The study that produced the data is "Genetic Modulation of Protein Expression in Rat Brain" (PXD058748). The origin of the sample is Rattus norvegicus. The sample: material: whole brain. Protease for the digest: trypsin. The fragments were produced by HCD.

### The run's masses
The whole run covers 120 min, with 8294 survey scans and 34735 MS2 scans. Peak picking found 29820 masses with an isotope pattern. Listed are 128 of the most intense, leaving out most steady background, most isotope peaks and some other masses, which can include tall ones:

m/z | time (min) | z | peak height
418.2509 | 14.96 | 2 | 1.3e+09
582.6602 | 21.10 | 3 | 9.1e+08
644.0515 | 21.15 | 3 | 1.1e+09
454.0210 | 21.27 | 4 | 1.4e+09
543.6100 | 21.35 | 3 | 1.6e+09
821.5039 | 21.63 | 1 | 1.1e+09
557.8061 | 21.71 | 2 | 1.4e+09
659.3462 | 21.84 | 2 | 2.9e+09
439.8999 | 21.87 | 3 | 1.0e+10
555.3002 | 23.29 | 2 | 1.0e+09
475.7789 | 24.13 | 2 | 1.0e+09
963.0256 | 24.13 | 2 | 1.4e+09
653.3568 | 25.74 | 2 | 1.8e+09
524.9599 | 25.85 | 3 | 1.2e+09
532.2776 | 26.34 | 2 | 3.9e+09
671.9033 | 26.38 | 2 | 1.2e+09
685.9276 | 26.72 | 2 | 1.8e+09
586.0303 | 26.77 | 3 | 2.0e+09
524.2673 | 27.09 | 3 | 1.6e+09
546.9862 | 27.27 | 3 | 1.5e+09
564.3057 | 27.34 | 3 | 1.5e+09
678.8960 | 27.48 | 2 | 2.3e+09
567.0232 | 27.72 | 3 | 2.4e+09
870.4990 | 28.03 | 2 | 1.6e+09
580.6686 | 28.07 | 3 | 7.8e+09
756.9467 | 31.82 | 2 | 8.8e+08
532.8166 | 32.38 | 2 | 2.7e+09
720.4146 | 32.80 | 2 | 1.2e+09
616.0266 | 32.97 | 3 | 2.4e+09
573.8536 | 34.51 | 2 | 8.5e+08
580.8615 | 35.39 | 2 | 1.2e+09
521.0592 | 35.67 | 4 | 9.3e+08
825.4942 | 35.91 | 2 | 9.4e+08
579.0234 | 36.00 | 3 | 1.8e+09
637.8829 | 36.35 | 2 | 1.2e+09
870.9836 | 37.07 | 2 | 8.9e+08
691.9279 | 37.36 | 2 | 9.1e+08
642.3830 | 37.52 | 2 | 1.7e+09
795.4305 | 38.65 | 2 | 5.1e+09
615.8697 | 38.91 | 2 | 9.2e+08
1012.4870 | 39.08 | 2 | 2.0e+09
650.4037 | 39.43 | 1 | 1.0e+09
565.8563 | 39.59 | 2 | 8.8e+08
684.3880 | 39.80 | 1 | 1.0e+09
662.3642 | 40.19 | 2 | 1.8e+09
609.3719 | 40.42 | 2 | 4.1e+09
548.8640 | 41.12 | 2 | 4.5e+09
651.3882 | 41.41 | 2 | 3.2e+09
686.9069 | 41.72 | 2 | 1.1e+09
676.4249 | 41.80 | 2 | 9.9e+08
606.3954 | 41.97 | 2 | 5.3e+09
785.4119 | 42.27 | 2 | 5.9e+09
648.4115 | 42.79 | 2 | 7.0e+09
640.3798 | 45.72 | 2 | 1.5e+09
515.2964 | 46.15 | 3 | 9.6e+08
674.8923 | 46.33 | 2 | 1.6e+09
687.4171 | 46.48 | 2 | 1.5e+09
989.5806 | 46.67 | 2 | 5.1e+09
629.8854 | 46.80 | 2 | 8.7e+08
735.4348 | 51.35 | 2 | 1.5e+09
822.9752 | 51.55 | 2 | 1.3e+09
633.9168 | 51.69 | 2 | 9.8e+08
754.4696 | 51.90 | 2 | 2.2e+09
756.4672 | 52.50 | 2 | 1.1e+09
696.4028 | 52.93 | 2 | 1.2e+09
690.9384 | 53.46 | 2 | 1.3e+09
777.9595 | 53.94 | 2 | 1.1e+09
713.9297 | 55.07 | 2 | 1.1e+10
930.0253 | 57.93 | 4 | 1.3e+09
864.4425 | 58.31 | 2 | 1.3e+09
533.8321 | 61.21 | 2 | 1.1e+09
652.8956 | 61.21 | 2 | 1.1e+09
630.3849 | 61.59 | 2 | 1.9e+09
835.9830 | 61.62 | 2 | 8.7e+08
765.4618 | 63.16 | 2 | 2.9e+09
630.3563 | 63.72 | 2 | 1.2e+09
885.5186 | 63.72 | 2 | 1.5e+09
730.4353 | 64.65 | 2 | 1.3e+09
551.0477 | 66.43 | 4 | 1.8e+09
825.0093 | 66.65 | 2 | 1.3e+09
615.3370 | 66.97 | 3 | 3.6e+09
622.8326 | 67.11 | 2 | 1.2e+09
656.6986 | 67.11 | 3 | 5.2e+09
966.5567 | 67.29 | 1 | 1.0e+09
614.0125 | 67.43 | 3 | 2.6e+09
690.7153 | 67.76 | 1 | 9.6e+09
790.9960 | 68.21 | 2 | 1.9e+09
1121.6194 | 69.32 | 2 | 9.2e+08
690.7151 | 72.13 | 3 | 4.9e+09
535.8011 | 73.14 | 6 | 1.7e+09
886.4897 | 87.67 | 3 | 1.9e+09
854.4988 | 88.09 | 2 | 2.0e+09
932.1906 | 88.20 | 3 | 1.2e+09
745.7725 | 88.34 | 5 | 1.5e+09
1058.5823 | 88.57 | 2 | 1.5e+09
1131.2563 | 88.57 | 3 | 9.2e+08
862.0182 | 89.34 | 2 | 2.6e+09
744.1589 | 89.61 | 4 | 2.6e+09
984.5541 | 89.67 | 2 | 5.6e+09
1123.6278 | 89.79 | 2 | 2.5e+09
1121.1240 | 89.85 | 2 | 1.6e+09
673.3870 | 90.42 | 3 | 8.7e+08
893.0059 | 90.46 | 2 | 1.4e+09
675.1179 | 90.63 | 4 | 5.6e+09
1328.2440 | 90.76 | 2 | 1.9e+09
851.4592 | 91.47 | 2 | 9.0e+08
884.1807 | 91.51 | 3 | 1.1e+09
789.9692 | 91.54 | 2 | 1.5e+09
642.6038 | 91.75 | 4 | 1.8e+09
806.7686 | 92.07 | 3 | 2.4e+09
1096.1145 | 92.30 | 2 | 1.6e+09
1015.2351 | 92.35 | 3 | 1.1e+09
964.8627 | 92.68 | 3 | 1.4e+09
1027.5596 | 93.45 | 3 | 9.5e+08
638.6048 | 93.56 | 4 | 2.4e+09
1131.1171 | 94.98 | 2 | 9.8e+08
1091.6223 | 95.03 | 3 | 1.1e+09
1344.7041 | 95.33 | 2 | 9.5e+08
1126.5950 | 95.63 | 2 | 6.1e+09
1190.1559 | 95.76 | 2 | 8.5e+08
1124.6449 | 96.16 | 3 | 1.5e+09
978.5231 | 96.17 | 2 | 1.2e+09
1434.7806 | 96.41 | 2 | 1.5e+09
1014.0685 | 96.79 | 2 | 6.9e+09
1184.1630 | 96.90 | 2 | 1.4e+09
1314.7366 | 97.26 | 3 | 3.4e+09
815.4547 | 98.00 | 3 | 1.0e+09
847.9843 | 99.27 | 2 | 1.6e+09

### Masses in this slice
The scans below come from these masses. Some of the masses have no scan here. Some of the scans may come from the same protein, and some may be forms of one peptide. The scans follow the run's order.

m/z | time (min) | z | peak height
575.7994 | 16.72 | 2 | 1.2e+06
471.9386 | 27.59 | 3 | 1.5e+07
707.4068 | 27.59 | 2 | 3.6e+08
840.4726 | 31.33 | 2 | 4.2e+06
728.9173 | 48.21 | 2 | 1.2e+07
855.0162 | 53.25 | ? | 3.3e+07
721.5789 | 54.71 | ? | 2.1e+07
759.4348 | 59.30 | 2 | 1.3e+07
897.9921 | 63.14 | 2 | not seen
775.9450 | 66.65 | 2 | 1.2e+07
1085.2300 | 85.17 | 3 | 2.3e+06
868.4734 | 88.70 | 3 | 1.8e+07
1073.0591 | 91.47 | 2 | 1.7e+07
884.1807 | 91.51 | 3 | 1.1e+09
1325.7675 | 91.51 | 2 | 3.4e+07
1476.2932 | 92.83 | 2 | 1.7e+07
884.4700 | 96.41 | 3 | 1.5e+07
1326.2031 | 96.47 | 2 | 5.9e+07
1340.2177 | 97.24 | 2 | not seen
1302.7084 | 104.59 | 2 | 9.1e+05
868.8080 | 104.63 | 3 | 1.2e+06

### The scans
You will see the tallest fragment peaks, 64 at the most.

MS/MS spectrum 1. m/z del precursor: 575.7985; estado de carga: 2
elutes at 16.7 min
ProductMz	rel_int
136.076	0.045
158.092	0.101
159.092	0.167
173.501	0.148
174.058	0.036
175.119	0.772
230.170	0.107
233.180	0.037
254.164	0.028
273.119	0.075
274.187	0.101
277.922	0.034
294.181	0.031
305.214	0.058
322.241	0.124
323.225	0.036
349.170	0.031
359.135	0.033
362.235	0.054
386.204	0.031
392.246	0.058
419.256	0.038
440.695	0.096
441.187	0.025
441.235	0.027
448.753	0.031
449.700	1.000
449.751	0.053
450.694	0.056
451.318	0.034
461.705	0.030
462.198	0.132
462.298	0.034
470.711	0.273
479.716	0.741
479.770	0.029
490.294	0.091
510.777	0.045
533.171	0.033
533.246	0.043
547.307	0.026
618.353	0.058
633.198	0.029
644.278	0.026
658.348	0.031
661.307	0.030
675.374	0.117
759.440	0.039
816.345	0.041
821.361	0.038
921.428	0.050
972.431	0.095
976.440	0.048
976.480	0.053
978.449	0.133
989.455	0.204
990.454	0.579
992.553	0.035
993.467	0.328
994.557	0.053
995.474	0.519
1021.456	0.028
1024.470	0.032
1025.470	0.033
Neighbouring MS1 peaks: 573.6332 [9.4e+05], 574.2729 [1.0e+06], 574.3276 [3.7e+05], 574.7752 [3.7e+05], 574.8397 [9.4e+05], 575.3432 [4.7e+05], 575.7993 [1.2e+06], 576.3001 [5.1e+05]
First choice: [TMTpro]-GQQGWDR
Probability correct: 0.95
Protein: Citron rho-interacting kinase (Cit, E9PSL7)
Fragment assignments: 175.119 [y1], 159.092 [immonium W], 675.374 [b4], 158.092 [y1-NH3], 490.294 [b2], 273.119 [y2-NH3], 305.214 [whole tag], 618.353 [b3], 362.235 [b1], 976.480 [b6], 533.246 [y4], 462.298 [a2], 359.135 [internal-GWD], 658.348 [b4-NH3], 661.307 [y5], 644.278 [y5-NH3]

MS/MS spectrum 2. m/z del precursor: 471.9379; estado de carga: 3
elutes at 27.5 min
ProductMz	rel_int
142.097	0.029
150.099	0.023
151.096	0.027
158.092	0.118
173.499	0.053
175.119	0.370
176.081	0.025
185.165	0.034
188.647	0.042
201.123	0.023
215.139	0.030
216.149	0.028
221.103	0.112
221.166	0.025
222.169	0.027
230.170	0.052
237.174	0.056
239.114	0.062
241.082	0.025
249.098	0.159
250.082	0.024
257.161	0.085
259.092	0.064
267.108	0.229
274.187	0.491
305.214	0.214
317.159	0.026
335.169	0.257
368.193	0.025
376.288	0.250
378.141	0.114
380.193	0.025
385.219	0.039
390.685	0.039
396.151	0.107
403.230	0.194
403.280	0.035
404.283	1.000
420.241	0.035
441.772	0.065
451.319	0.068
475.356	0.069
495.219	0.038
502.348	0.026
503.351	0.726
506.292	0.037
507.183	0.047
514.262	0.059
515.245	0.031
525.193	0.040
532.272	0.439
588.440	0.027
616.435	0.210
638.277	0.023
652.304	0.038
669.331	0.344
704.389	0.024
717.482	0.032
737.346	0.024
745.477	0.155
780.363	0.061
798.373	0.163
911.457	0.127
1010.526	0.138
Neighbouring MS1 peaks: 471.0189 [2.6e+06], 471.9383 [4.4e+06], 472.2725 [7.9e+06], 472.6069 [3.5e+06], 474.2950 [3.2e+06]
First choice: [TMTpro]-VVLEHEEVR
Probability correct: 0.99
Protein: Coatomer subunit gamma-1 (Copg1, Q4AEF8)
Fragment assignments: 404.283 [b1], 503.351 [b2], 274.187 [y2], 532.272 [y4], 175.119 [y1], 669.331 [y5], 335.169 [y5²⁺], 376.288 [a1], 267.108 [internal-EH], 305.214 [whole tag], 616.435 [b3], 403.230 [y3], 798.373 [y6], 249.098 [internal-EH-H2O], 745.477 [b4], 1010.526 [y8], 911.457 [y7], 158.092 [y1-NH3], 378.141 [internal-EHE-H2O], 396.151 [internal-EHE], 257.161 [y2-NH3], 475.356 [a2], 441.772 [b5²⁺], 259.092 [internal-EE], 239.114 [internal-EH-CO], 780.363 [y6-H2O], 514.262 [y4-H2O], 525.193 [internal-EHEE], 390.685 [y6-H2O²⁺], 385.219 [y3-H2O], 495.219 [internal-HEEV], 652.304 [y5-NH3], 506.292 [b6²⁺], 717.482 [a4], 515.245 [y4-NH3], 588.440 [a3], 380.193 [internal-LEH], 241.082 [internal-EE-H2O]

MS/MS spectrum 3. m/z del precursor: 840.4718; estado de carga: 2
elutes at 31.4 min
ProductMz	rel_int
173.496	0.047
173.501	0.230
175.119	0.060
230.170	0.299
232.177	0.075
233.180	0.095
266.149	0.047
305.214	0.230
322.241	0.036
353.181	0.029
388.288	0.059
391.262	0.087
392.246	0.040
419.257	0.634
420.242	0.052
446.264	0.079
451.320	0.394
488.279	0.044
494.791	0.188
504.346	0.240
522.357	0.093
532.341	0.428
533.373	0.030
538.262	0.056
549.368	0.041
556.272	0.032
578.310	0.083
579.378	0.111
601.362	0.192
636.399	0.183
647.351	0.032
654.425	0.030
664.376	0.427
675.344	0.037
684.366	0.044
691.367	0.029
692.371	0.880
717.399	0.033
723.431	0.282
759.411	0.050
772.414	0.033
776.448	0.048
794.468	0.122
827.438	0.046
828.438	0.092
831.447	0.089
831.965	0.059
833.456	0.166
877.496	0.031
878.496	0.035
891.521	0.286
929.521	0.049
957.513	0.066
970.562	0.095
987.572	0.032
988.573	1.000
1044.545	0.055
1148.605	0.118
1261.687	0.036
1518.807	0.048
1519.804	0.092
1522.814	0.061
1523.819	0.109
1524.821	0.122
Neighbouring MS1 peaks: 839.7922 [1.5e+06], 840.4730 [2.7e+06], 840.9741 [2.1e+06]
First choice: [TMTpro]-NLC[Carbamidomethyl]PPASGGAK[TMTpro]
Probability correct: 0.99
Protein: Plexin-A2 (Plxna2, D3ZWP6)
Fragment assignments: 988.573 [y8], 692.371 [b3], 419.257 [b1], 532.341 [b2], 664.376 [a3], 451.320 [y1], 891.521 [y7], 723.431 [y5], 504.346 [a2], 305.214 [whole tag], 494.791 [y8²⁺], 636.399 [y4], 794.468 [y6], 1148.605 [y9], 579.378 [y3], 970.562 [y8-H2O], 522.357 [y2], 391.262 [a1], 446.264 [y7²⁺], 957.513 [b6], 831.965 [precursor-NH3²⁺], 1044.545 [b7], 929.521 [a6], 266.149 [internal-PPA], 675.344 [b3-NH3], 1261.687 [y10], 353.181 [internal-PPAS]

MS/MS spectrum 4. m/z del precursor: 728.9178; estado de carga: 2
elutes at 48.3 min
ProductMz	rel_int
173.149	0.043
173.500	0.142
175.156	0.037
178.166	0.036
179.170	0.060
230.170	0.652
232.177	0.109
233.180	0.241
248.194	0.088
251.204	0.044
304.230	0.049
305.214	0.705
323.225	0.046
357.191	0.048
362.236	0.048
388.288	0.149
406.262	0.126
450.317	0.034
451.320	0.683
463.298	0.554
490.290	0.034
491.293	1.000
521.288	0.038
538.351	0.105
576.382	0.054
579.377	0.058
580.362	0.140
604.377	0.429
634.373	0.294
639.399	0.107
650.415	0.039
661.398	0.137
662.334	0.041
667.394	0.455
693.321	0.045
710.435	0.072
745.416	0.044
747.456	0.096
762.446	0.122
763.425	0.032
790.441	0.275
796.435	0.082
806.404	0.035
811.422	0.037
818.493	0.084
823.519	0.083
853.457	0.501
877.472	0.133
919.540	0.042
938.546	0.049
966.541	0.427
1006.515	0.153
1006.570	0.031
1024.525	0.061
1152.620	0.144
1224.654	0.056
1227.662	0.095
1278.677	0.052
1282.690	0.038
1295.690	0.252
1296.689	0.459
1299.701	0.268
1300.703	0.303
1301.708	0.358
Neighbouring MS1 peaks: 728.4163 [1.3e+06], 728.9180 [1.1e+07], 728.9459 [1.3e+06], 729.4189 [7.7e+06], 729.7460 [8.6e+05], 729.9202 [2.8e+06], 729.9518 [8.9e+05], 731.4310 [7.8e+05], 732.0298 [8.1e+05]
First choice: [TMTpro]-WLGESEK[TMTpro]
Probability correct: 0.99
Protein: Vacuolar protein sorting-associated protein 4A (Vps4a, Q793F9)
Fragment assignments: 491.293 [b1], 305.214 [whole tag], 451.320 [y1], 463.298 [a1], 853.457 [y5], 667.394 [y3], 604.377 [b2], 966.541 [y6], 790.441 [b4], 1006.515 [b6], 580.362 [y2], 661.398 [b3], 877.472 [b5], 762.446 [a4], 796.435 [y4], 576.382 [a2]

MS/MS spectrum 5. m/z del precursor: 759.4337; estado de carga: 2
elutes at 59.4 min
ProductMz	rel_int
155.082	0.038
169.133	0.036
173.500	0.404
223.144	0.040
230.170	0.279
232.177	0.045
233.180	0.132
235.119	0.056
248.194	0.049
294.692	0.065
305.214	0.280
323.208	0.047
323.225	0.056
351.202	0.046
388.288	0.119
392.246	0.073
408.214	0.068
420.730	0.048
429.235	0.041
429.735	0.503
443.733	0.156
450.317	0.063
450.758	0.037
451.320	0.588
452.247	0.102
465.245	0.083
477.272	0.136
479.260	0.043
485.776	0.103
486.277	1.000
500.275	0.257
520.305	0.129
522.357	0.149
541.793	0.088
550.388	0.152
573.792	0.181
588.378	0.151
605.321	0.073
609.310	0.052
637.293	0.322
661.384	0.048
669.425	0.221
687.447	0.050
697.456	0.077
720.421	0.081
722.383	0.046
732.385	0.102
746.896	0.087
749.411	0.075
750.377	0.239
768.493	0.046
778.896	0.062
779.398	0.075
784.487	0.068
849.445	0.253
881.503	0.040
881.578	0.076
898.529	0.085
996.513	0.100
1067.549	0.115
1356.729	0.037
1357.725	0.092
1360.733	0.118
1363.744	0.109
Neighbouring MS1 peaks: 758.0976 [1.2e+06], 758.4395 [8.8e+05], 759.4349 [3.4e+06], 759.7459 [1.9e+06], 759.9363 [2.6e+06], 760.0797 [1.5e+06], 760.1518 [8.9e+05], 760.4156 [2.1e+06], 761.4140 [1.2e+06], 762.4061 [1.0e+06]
First choice: [TMTpro]-C[Carbamidomethyl]GDLVFAK[TMTpro]
Probability correct: 0.99
Protein: Hepatoma-derived growth factor (Hdgf, Q8VHK7)
Fragment assignments: 451.320 [y1], 637.293 [b3], 305.214 [whole tag], 849.445 [b5], 750.377 [b4], 669.425 [y3], 522.357 [y2], 1067.549 [b7], 996.513 [b6], 465.245 [b1], 881.578 [y5], 722.383 [a4], 768.493 [y4]

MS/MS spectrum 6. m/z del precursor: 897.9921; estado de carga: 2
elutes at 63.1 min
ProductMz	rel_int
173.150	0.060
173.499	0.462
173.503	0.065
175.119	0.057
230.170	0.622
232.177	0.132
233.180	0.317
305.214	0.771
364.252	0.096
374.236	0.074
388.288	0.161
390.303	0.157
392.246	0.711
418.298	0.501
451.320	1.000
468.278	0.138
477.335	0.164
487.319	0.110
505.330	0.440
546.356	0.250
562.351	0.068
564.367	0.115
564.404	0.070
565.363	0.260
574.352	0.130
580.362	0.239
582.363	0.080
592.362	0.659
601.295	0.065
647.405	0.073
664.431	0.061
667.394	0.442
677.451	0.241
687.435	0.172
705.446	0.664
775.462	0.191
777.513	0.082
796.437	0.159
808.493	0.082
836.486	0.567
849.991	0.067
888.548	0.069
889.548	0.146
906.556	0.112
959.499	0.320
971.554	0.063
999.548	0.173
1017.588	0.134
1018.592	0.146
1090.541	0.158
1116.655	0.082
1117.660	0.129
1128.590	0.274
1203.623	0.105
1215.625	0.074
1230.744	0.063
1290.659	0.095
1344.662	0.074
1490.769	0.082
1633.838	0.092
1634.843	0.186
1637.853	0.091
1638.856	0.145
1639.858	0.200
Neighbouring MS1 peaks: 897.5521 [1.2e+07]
First choice: [TMTpro]-SLSLMYESEK[TMTpro]
Probability correct: 0.99
Protein: Synaptosomal-associated protein 29 (Snap29, F7FPA1)
Fragment assignments: 451.320 [y1], 305.214 [whole tag], 392.246 [b1], 705.446 [b4], 592.362 [b3], 836.486 [b5], 667.394 [y3], 505.330 [b2], 959.499 [y5], 1128.590 [b7], 677.451 [a4], 580.362 [y2], 999.548 [b6], 687.435 [b4-H2O], 477.335 [a2], 796.437 [y4], 1090.541 [y6], 574.352 [b3-H2O], 564.367 [a3], 487.319 [b2-H2O], 1203.623 [y7], 364.252 [a1], 1290.659 [y8], 808.493 [a5], 1344.662 [b9], 1215.625 [b8], 562.351 [y2-H2O], 971.554 [a6]
Apparently also in the isolation window: [TMTpro]-IQTQIEVINK[TMTpro] (2+, m/z 897.55): 546.356 [b2], 565.363 [y2], 647.405 [b3], 775.462 [b4], 777.513 [y4], 888.548 [b5], 906.556 [y5], 1017.588 [b6], 1116.655 [b7]

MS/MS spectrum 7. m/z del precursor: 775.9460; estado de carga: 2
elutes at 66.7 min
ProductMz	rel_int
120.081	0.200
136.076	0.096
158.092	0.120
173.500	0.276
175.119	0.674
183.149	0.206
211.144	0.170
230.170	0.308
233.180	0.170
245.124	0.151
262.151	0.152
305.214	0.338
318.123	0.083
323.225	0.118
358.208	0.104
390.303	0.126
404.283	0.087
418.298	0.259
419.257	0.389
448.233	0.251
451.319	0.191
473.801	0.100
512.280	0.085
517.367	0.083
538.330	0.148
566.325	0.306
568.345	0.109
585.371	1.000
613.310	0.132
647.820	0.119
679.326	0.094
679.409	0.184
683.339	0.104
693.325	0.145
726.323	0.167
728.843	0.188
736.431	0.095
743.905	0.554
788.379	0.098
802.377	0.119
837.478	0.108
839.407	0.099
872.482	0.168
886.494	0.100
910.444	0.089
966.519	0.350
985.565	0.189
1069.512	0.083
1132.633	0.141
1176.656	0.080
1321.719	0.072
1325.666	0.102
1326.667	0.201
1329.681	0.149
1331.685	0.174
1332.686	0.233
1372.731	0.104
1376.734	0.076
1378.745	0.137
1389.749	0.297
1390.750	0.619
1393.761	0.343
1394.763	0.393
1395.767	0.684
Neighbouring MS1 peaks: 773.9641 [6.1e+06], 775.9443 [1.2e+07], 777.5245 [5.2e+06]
First choice: [TMTpro]-NFLGTEPIISR
Probability correct: 0.99
Protein: Semaphorin-4F (Sema4f, Q9Z143)
Fragment assignments: 585.371 [y5], 175.119 [y1], 419.257 [b1], 966.519 [b6], 305.214 [whole tag], 566.325 [b2], 120.081 [immonium F], 985.565 [y9], 679.409 [b3], 872.482 [y8], 262.151 [y2], 245.124 [y2-NH3], 538.330 [a2], 1132.633 [y10], 158.092 [y1-NH3], 568.345 [y5-NH3], 837.478 [b5], 358.208 [y3-NH3], 736.431 [b4], 1176.656 [b8]

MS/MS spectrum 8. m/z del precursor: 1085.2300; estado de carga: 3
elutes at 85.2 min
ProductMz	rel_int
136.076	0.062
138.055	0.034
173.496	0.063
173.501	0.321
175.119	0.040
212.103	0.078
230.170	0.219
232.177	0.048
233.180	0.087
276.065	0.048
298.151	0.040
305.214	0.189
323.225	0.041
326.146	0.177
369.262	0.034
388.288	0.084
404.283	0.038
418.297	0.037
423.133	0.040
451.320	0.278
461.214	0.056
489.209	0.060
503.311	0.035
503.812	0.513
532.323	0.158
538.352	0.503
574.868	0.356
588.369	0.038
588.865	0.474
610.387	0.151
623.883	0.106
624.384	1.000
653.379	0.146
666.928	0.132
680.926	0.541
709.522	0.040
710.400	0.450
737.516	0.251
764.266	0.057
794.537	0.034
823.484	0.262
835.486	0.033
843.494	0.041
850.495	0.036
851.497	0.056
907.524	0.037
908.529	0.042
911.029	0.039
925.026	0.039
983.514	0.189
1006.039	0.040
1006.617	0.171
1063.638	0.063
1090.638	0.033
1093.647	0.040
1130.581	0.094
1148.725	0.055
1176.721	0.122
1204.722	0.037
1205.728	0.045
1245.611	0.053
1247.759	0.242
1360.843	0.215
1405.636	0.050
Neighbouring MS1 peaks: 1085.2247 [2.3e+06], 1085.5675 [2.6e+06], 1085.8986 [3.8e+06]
First choice: [TMTpro]-K[TMTpro]GPDGLALPNNYC[Carbamidomethyl]DFC[Carbamidomethyl]LGDSK[TMTpro]
Probability correct: 0.99
Protein: Double PHD fingers 2 (Dpf2, A0ABK0LDI8)
Fragment assignments: 624.384 [b7²⁺], 680.926 [b8²⁺], 503.812 [b4²⁺], 538.352 [y2], 588.865 [b6²⁺], 710.400 [y4], 451.320 [y1], 823.484 [y5], 737.516 [b1], 1247.759 [b7], 1360.843 [b8], 983.514 [y6], 305.214 [whole tag], 326.146 [internal-PNN], 1006.617 [b4], 532.323 [b5²⁺], 653.379 [y3], 1176.721 [b6], 1130.581 [y7], 212.103 [internal-PN], 1063.638 [b5], 136.076 [immonium Y], 489.209 [internal-PNNY], 764.266 [internal-PNNYC[Carbamidomethyl]D], 1148.725 [a6], 1245.611 [y8], 1405.636 [y9], 276.065 [internal-C[Carbamidomethyl]D], 843.494 [b11²⁺], 709.522 [a1], 423.133 [internal-C[Carbamidomethyl]DF], 925.026 [b12²⁺], 369.262 [b1²⁺], 794.537 [b2]

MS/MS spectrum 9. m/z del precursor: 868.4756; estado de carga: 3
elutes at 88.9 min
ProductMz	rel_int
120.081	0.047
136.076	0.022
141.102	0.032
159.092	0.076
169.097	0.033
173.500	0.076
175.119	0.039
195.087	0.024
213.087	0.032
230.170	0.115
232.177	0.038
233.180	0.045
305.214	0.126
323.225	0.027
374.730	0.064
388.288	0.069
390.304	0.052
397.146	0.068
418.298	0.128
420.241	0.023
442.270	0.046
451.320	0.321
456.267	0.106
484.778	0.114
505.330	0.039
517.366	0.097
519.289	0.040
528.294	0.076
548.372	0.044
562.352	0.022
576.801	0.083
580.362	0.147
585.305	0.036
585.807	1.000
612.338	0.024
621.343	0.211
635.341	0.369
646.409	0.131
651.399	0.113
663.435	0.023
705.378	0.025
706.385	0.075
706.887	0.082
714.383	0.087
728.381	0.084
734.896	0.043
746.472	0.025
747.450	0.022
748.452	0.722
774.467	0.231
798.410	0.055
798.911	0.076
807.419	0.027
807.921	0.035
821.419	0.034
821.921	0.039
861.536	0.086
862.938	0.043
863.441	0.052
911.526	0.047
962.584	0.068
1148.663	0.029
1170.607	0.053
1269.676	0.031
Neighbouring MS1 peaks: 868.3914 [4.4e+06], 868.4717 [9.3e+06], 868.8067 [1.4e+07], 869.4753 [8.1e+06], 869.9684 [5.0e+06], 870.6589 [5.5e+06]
First choice: [TMTpro]-LVEQHGSDVWWTLPAEK[TMTpro]
Probability correct: 0.99
Protein: Isoleucine--tRNA ligase, mitochondrial (Iars2, A0A0G2K261)
Fragment assignments: 585.807 [b8²⁺], 748.452 [y4], 635.341 [b9²⁺], 451.320 [y1], 774.467 [b4], 580.362 [y2], 646.409 [b3], 418.298 [b1], 305.214 [whole tag], 484.778 [b6²⁺], 651.399 [y3], 456.267 [b5²⁺], 517.366 [b2], 861.536 [y5], 728.381 [b10²⁺], 576.801 [b8-H2O²⁺], 528.294 [b7²⁺], 159.092 [immonium W], 397.146 [internal-HGSD], 962.584 [y6], 374.730 [y4²⁺], 1170.607 [b8], 863.441 [b12-H2O²⁺ 13C], 390.304 [a1], 911.526 [b5], 862.938 [b12-H2O²⁺], 519.289 [b7-H2O²⁺], 821.921 [b11²⁺ 13C], 821.419 [b11²⁺], 169.097 [internal-PA], 141.102 [internal-PA-CO], 1269.676 [b9], 1148.663 [y7], 746.472 [a4], 195.087 [internal-HG], 562.352 [y2-H2O]

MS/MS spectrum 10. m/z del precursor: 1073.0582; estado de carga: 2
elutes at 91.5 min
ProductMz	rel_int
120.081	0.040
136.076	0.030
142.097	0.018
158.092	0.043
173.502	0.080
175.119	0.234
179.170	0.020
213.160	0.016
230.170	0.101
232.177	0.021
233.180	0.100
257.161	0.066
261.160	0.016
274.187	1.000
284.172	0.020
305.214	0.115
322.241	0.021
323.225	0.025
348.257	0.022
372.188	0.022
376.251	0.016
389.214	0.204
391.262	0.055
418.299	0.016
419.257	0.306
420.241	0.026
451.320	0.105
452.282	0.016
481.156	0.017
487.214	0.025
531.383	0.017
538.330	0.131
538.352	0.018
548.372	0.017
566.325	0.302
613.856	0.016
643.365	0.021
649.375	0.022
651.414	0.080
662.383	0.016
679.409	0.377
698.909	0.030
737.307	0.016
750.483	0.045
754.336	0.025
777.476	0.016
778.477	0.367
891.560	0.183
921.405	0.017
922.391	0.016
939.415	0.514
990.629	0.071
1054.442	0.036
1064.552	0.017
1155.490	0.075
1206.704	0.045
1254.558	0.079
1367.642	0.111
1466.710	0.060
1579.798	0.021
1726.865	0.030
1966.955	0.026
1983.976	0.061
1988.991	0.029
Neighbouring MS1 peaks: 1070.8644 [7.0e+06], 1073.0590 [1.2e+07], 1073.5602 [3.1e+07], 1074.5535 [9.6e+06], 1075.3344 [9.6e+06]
First choice: [TMTpro]-NFLVIVTDGQSYDDVR
Probability correct: 0.99
Protein: Cochlin (Coch, A0ABK0LJ20)
Fragment assignments: 274.187 [y2], 939.415 [y8], 679.409 [b3], 778.477 [b4], 419.257 [b1], 566.325 [b2], 175.119 [y1], 389.214 [y3], 891.560 [b5], 538.330 [a2], 305.214 [whole tag], 1367.642 [y12], 651.414 [a3], 1254.558 [y11], 1155.490 [y10], 990.629 [b6], 257.161 [y2-NH3], 1466.710 [y13], 391.262 [a1], 750.483 [a4], 1206.704 [b8], 158.092 [y1-NH3], 120.081 [immonium F], 1054.442 [y9], 1726.865 [y15], 136.076 [immonium Y], 487.214 [y4-NH3], 754.336 [y6], 372.188 [y3-NH3], 1579.798 [y14], 481.156 [internal-SYDD], 1064.552 [precursor-NH3²⁺], 921.405 [y8-H2O], 261.160 [internal-FL], 922.391 [y8-NH3], 662.383 [b3-NH3], 213.160 [internal-LV], 737.307 [y6-NH3]

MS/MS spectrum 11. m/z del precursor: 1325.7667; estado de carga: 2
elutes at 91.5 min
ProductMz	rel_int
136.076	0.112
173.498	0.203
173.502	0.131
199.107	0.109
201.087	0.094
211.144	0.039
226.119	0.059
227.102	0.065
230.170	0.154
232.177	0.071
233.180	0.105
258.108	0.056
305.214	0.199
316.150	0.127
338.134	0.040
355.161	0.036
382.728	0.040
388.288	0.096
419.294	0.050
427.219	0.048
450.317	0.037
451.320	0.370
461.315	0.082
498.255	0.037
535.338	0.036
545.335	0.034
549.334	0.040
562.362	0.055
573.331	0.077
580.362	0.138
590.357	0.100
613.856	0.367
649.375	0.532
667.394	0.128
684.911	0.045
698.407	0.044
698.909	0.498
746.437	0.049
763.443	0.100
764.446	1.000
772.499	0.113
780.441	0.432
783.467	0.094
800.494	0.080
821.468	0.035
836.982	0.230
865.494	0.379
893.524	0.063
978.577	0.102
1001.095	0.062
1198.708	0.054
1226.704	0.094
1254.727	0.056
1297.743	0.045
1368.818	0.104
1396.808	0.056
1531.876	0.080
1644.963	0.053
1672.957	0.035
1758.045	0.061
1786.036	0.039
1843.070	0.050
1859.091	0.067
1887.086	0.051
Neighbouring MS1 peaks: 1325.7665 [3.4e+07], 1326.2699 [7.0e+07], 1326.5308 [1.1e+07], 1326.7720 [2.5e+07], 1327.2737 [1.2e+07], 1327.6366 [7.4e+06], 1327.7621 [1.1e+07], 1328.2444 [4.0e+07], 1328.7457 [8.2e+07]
First choice: [TMTpro]-REPLPSLEAVYLITPSEK[TMTpro]
Probability correct: 0.99
Protein: Syntaxin-binding protein 1 (Stxbp1, P61765)
Fragment assignments: 764.446 [y4], 649.375 [b9²⁺], 698.909 [b10²⁺], 780.441 [b11²⁺], 865.494 [y5], 451.320 [y1], 836.982 [b12²⁺], 305.214 [whole tag], 580.362 [y2], 667.394 [y3], 772.499 [a4], 136.076 [immonium Y], 199.107 [internal-TP], 1368.818 [a10], 978.577 [y6], 590.357 [b2], 1226.704 [b8], 783.467 [b4-NH3], 201.087 [internal-EA], 461.315 [b1], 800.494 [b4], 573.331 [b2-NH3], 1859.091 [a14], 227.102 [internal-EP], 893.524 [b13²⁺], 1758.045 [a13], 1254.727 [y8], 1396.808 [b10], 562.362 [a2], 1198.708 [a8], 1644.963 [a12], 1887.086 [b14], 746.437 [y4-H2O], 427.219 [internal-PSLE], 1297.743 [b9], 211.144 [internal-PL], 1786.036 [b13], 498.255 [internal-PSLEA], 1672.957 [b12]

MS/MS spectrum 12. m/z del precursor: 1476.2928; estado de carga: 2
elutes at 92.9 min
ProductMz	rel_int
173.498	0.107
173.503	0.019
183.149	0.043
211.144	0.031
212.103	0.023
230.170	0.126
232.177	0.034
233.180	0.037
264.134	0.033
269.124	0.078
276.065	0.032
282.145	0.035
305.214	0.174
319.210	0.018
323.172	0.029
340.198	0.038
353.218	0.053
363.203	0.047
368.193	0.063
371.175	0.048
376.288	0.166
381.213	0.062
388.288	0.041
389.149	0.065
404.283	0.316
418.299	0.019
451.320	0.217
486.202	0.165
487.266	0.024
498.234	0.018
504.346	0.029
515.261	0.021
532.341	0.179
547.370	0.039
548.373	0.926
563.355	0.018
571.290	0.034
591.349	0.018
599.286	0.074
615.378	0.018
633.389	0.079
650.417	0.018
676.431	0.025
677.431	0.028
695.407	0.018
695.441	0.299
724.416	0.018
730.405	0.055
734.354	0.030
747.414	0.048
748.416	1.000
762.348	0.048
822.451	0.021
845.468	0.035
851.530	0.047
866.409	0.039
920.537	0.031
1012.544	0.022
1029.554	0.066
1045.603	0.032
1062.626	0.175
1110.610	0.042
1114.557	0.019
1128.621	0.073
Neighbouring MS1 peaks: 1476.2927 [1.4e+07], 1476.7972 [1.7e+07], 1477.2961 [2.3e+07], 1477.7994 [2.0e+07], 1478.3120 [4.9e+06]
First choice: [TMTpro]-VQTDPPSVPIC[Carbamidomethyl]DLYPNGVFPK[TMTpro]
Probability correct: 0.99
Protein: Methionine aminopeptidase 2 (Metap2, P38062)
Fragment assignments: 748.416 [b4], 548.373 [y2], 404.283 [b1], 695.441 [y3], 451.320 [y1], 532.341 [b2], 1062.626 [y7], 305.214 [whole tag], 376.288 [a1], 486.202 [internal-PIC[Carbamidomethyl]D], 633.389 [b3], 269.124 [internal-PNG], 599.286 [internal-PIC[Carbamidomethyl]DL], 1128.621 [b8], 1029.554 [b7], 389.149 [internal-IC[Carbamidomethyl]D], 368.193 [internal-PNGV], 381.213 [internal-PPSV], 730.405 [b4-H2O], 371.175 [internal-PIC[Carbamidomethyl]], 762.348 [internal-PIC[Carbamidomethyl]DLY], 851.530 [y5], 183.149 [internal-PI-CO], 1110.610 [b8-H2O], 282.145 [internal-PPS], 845.468 [b5], 264.134 [internal-PPS-H2O], 276.065 [internal-C[Carbamidomethyl]D], 1045.603 [y7-NH3], 211.144 [internal-PI], 504.346 [a2], 677.431 [y3-H2O], 212.103 [internal-PN], 515.261 [internal-PNGVF], 615.378 [b3-H2O], 591.349 [internal-PPSVPI]

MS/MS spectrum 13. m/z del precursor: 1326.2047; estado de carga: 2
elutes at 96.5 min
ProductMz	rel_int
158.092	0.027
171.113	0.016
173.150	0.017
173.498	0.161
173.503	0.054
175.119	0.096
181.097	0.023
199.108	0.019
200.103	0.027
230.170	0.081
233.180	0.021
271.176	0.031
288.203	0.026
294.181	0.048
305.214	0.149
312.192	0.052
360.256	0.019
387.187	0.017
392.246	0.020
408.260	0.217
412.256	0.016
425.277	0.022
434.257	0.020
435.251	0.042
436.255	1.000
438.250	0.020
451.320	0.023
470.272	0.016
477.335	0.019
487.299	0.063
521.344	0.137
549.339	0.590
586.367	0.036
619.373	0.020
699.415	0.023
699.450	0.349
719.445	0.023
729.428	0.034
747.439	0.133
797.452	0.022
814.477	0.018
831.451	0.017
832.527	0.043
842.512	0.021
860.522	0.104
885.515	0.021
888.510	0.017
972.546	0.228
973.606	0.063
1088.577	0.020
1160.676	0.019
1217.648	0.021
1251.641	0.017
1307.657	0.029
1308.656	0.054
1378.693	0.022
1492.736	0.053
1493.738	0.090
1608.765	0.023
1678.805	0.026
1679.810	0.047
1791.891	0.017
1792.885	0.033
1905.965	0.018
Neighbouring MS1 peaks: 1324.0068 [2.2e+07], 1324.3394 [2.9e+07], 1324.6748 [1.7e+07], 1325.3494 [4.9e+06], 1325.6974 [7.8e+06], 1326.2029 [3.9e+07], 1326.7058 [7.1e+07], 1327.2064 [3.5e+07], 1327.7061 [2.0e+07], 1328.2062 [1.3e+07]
First choice: [TMTpro]-MLPTIIADNAGYDSADLVAQLR
Probability correct: 0.99
Protein: T-complex protein 1 subunit beta (Cct2, Q5XIM9)
Fragment assignments: 436.255 [b1], 549.339 [b2], 699.450 [y6], 972.546 [y9], 408.260 [a1], 305.214 [whole tag], 521.344 [a2], 747.439 [b4], 860.522 [b5], 175.119 [y1], 1493.738 [y14 13C], 973.606 [b6], 487.299 [y4], 1492.736 [y14], 312.192 [internal-LPT], 294.181 [internal-LPT-H2O], 1679.810 [y16 13C], 832.527 [a5], 586.367 [y5], 729.428 [b4-H2O], 1792.885 [y17 13C], 271.176 [y2-NH3], 1307.657 [y12], 200.103 [internal-AQ], 158.092 [y1-NH3], 1678.805 [y16], 288.203 [y2], 181.097 [internal-PT-H2O], 719.445 [a4], 1378.693 [y13], 797.452 [y7-NH3], 425.277 [internal-LPTI], 842.512 [b5-H2O], 885.515 [y8], 199.108 [internal-PT], 814.477 [y7], 387.187 [internal-SADL], 1791.891 [y17], 171.113 [internal-VA], 470.272 [y4-NH3], 412.256 [internal-LVAQ]

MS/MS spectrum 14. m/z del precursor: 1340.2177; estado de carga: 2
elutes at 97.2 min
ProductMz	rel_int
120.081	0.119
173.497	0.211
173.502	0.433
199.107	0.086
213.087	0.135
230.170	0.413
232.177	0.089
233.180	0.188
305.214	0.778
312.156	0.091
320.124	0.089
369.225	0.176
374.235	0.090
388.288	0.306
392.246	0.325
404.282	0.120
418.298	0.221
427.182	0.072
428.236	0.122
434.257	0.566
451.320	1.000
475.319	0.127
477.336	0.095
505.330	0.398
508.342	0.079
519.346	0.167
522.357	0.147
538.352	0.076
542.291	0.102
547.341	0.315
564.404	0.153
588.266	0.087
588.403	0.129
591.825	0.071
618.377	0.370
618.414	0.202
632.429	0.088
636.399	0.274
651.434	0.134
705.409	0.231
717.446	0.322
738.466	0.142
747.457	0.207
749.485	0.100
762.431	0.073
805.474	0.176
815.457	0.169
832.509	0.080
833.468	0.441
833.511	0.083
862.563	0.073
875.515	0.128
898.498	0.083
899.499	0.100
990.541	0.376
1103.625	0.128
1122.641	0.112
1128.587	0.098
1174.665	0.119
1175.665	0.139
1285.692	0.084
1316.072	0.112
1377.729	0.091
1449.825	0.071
First choice: [TMTpro]-SLLEQDLATYITEC[Carbamidomethyl]SSLK[TMTpro]
Probability correct: 0.99
Protein: Citron rho-interacting kinase (Cit, E9PSL7)
Fragment assignments: 451.320 [y1], 305.214 [whole tag], 505.330 [b2], 990.541 [b6], 392.246 [b1], 747.457 [b4], 618.414 [b3], 564.404 [y2], 738.466 [y4], 1175.665 [b8 13C], 651.434 [y3], 1103.625 [b7], 875.515 [b5], 1174.665 [b8], 1128.587 [y7], 477.336 [a2], 898.498 [y5]

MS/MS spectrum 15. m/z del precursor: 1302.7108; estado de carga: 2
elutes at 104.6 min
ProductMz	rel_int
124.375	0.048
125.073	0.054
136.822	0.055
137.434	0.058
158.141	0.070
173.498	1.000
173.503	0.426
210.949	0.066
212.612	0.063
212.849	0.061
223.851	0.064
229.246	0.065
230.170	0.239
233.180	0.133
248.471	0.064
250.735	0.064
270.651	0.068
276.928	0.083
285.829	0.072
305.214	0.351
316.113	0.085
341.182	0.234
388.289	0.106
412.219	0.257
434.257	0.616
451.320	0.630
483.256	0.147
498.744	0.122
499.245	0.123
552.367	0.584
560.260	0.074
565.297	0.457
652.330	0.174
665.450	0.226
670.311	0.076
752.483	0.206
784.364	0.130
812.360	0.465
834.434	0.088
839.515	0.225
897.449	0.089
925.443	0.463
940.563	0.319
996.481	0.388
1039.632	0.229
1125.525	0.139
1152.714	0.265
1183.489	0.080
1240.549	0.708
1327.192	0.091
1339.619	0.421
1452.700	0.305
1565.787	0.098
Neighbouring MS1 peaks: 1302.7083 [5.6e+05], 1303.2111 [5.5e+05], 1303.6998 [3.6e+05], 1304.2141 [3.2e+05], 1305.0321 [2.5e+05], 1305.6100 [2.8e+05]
First choice: [TMTpro]-EMSC[Carbamidomethyl]IAEDVIIVTSSLTK[TMTpro]
Probability correct: 0.99
Protein: Coatomer subunit gamma-1 (Copg1, Q4AEF8)
Fragment assignments: 1240.549 [b8], 451.320 [y1], 434.257 [b1], 552.367 [y2], 812.360 [b4], 925.443 [b5], 565.297 [b2], 1339.619 [b9], 996.481 [b6], 305.214 [whole tag], 940.563 [y6], 1452.700 [b10], 1152.714 [y8], 1039.632 [y7], 665.450 [y3], 839.515 [y5], 752.483 [y4], 652.330 [b3], 1125.525 [b7], 784.364 [a4], 1565.787 [b11], 897.449 [a5], 316.113 [internal-AED]

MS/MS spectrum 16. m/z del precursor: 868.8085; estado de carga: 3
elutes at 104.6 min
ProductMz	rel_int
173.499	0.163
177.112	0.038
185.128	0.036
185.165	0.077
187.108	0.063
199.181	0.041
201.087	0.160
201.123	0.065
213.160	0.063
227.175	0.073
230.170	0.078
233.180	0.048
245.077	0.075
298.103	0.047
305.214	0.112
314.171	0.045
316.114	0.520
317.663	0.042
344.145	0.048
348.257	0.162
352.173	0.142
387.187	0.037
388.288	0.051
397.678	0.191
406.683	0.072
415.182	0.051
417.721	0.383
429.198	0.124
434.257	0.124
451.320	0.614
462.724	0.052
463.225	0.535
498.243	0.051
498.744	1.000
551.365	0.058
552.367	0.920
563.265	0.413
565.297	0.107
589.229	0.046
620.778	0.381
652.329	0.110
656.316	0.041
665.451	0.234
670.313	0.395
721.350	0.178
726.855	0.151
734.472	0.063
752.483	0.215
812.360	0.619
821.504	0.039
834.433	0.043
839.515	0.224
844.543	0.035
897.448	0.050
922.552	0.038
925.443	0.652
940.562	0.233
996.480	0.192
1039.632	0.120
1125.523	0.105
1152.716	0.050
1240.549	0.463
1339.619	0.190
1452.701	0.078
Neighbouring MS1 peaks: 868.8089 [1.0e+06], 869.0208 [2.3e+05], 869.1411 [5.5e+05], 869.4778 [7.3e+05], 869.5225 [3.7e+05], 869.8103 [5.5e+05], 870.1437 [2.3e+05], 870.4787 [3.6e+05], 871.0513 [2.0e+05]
The same neutral mass as scan 15, in a different charge state and at about the same time. The peaks in common include that scan's y1, y2, y3, y4, y5, y6, y7 and y8.
First choice: [TMTpro]-EMSC[Carbamidomethyl]IAEDVIIVTSSLTK[TMTpro]
Probability correct: 0.99
Protein: Coatomer subunit gamma-1 (Copg1, Q4AEF8)
Fragment assignments: 552.367 [y2], 925.443 [b5], 812.360 [b4], 451.320 [y1], 316.114 [internal-AED], 1240.549 [b8], 665.451 [y3], 940.562 [y6], 839.515 [y5], 752.483 [y4], 996.480 [b6], 1339.619 [b9], 201.087 [internal-AE], 434.257 [b1], 429.198 [internal-IAED], 1039.632 [y7], 305.214 [whole tag], 652.329 [b3], 565.297 [b2], 1125.523 [b7], 1452.701 [b10], 185.165 [internal-VI-CO], 245.077 [internal-ED], 227.175 [internal-II], 201.123 [internal-VT], 213.160 [internal-VI], 734.472 [y4-H2O], 415.182 [internal-AEDV], 1152.716 [y8], 897.448 [a5], 344.145 [internal-EDV], 298.103 [internal-AED-H2O], 314.171 [internal-IAE], 199.181 [internal-II-CO], 821.504 [y5-H2O], 922.552 [y6-H2O], 185.128 [internal-IA]

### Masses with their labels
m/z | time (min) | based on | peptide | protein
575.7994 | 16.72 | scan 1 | [TMTpro]-GQQGWDR | Cit
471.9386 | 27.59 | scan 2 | [TMTpro]-VVLEHEEVR | Copg1
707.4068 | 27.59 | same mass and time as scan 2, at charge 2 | [TMTpro]-VVLEHEEVR | Copg1
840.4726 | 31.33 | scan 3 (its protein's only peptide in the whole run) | [TMTpro]-NLC[Carbamidomethyl]PPASGGAK[TMTpro] | Plxna2 (rests on one peptide)
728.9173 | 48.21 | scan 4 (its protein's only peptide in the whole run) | [TMTpro]-WLGESEK[TMTpro] | Vps4a (rests on one peptide)
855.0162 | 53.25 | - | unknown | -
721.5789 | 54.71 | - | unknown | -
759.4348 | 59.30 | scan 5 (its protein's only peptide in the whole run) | [TMTpro]-C[Carbamidomethyl]GDLVFAK[TMTpro] | Hdgf (rests on one peptide)
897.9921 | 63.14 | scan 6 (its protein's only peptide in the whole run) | [TMTpro]-SLSLMYESEK[TMTpro] | Snap29 (rests on one peptide)
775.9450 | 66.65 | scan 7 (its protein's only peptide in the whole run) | [TMTpro]-NFLGTEPIISR | Sema4f (rests on one peptide)
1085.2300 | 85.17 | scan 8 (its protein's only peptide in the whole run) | [TMTpro]-K[TMTpro]GPDGLALPNNYC[Carbamidomethyl]DFC[Carbamidomethyl]LGDSK[TMTpro] | Dpf2 (rests on one peptide)
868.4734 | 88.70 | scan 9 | [TMTpro]-LVEQHGSDVWWTLPAEK[TMTpro] | Iars2
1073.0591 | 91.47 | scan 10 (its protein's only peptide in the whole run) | [TMTpro]-NFLVIVTDGQSYDDVR | Coch (rests on one peptide)
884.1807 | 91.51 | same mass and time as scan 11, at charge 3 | [TMTpro]-REPLPSLEAVYLITPSEK[TMTpro] | Stxbp1
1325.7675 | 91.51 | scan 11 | [TMTpro]-REPLPSLEAVYLITPSEK[TMTpro] | Stxbp1
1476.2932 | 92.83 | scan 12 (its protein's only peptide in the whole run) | [TMTpro]-VQTDPPSVPIC[Carbamidomethyl]DLYPNGVFPK[TMTpro] | Metap2 (rests on one peptide)
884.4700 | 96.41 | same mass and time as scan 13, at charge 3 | [TMTpro]-MLPTIIADNAGYDSADLVAQLR | Cct2
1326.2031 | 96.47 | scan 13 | [TMTpro]-MLPTIIADNAGYDSADLVAQLR | Cct2
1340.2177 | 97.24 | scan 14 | [TMTpro]-SLLEQDLATYITEC[Carbamidomethyl]SSLK[TMTpro] | Cit
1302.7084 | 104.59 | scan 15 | [TMTpro]-EMSC[Carbamidomethyl]IAEDVIIVTSSLTK[TMTpro] | Copg1
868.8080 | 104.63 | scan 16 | [TMTpro]-EMSC[Carbamidomethyl]IAEDVIIVTSSLTK[TMTpro] | Copg1

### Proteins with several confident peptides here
- Scans 1 and 14: 2 peptides of Citron rho-interacting kinase (Cit, E9PSL7). These scans cover residues 500-517 and 1485-1491 of its 2055 residues.
- Scans 2, 15 and 16: 2 peptides of Coatomer subunit gamma-1 (Copg1, Q4AEF8). These scans cover residues 94-111 and 480-488 of its 874 residues.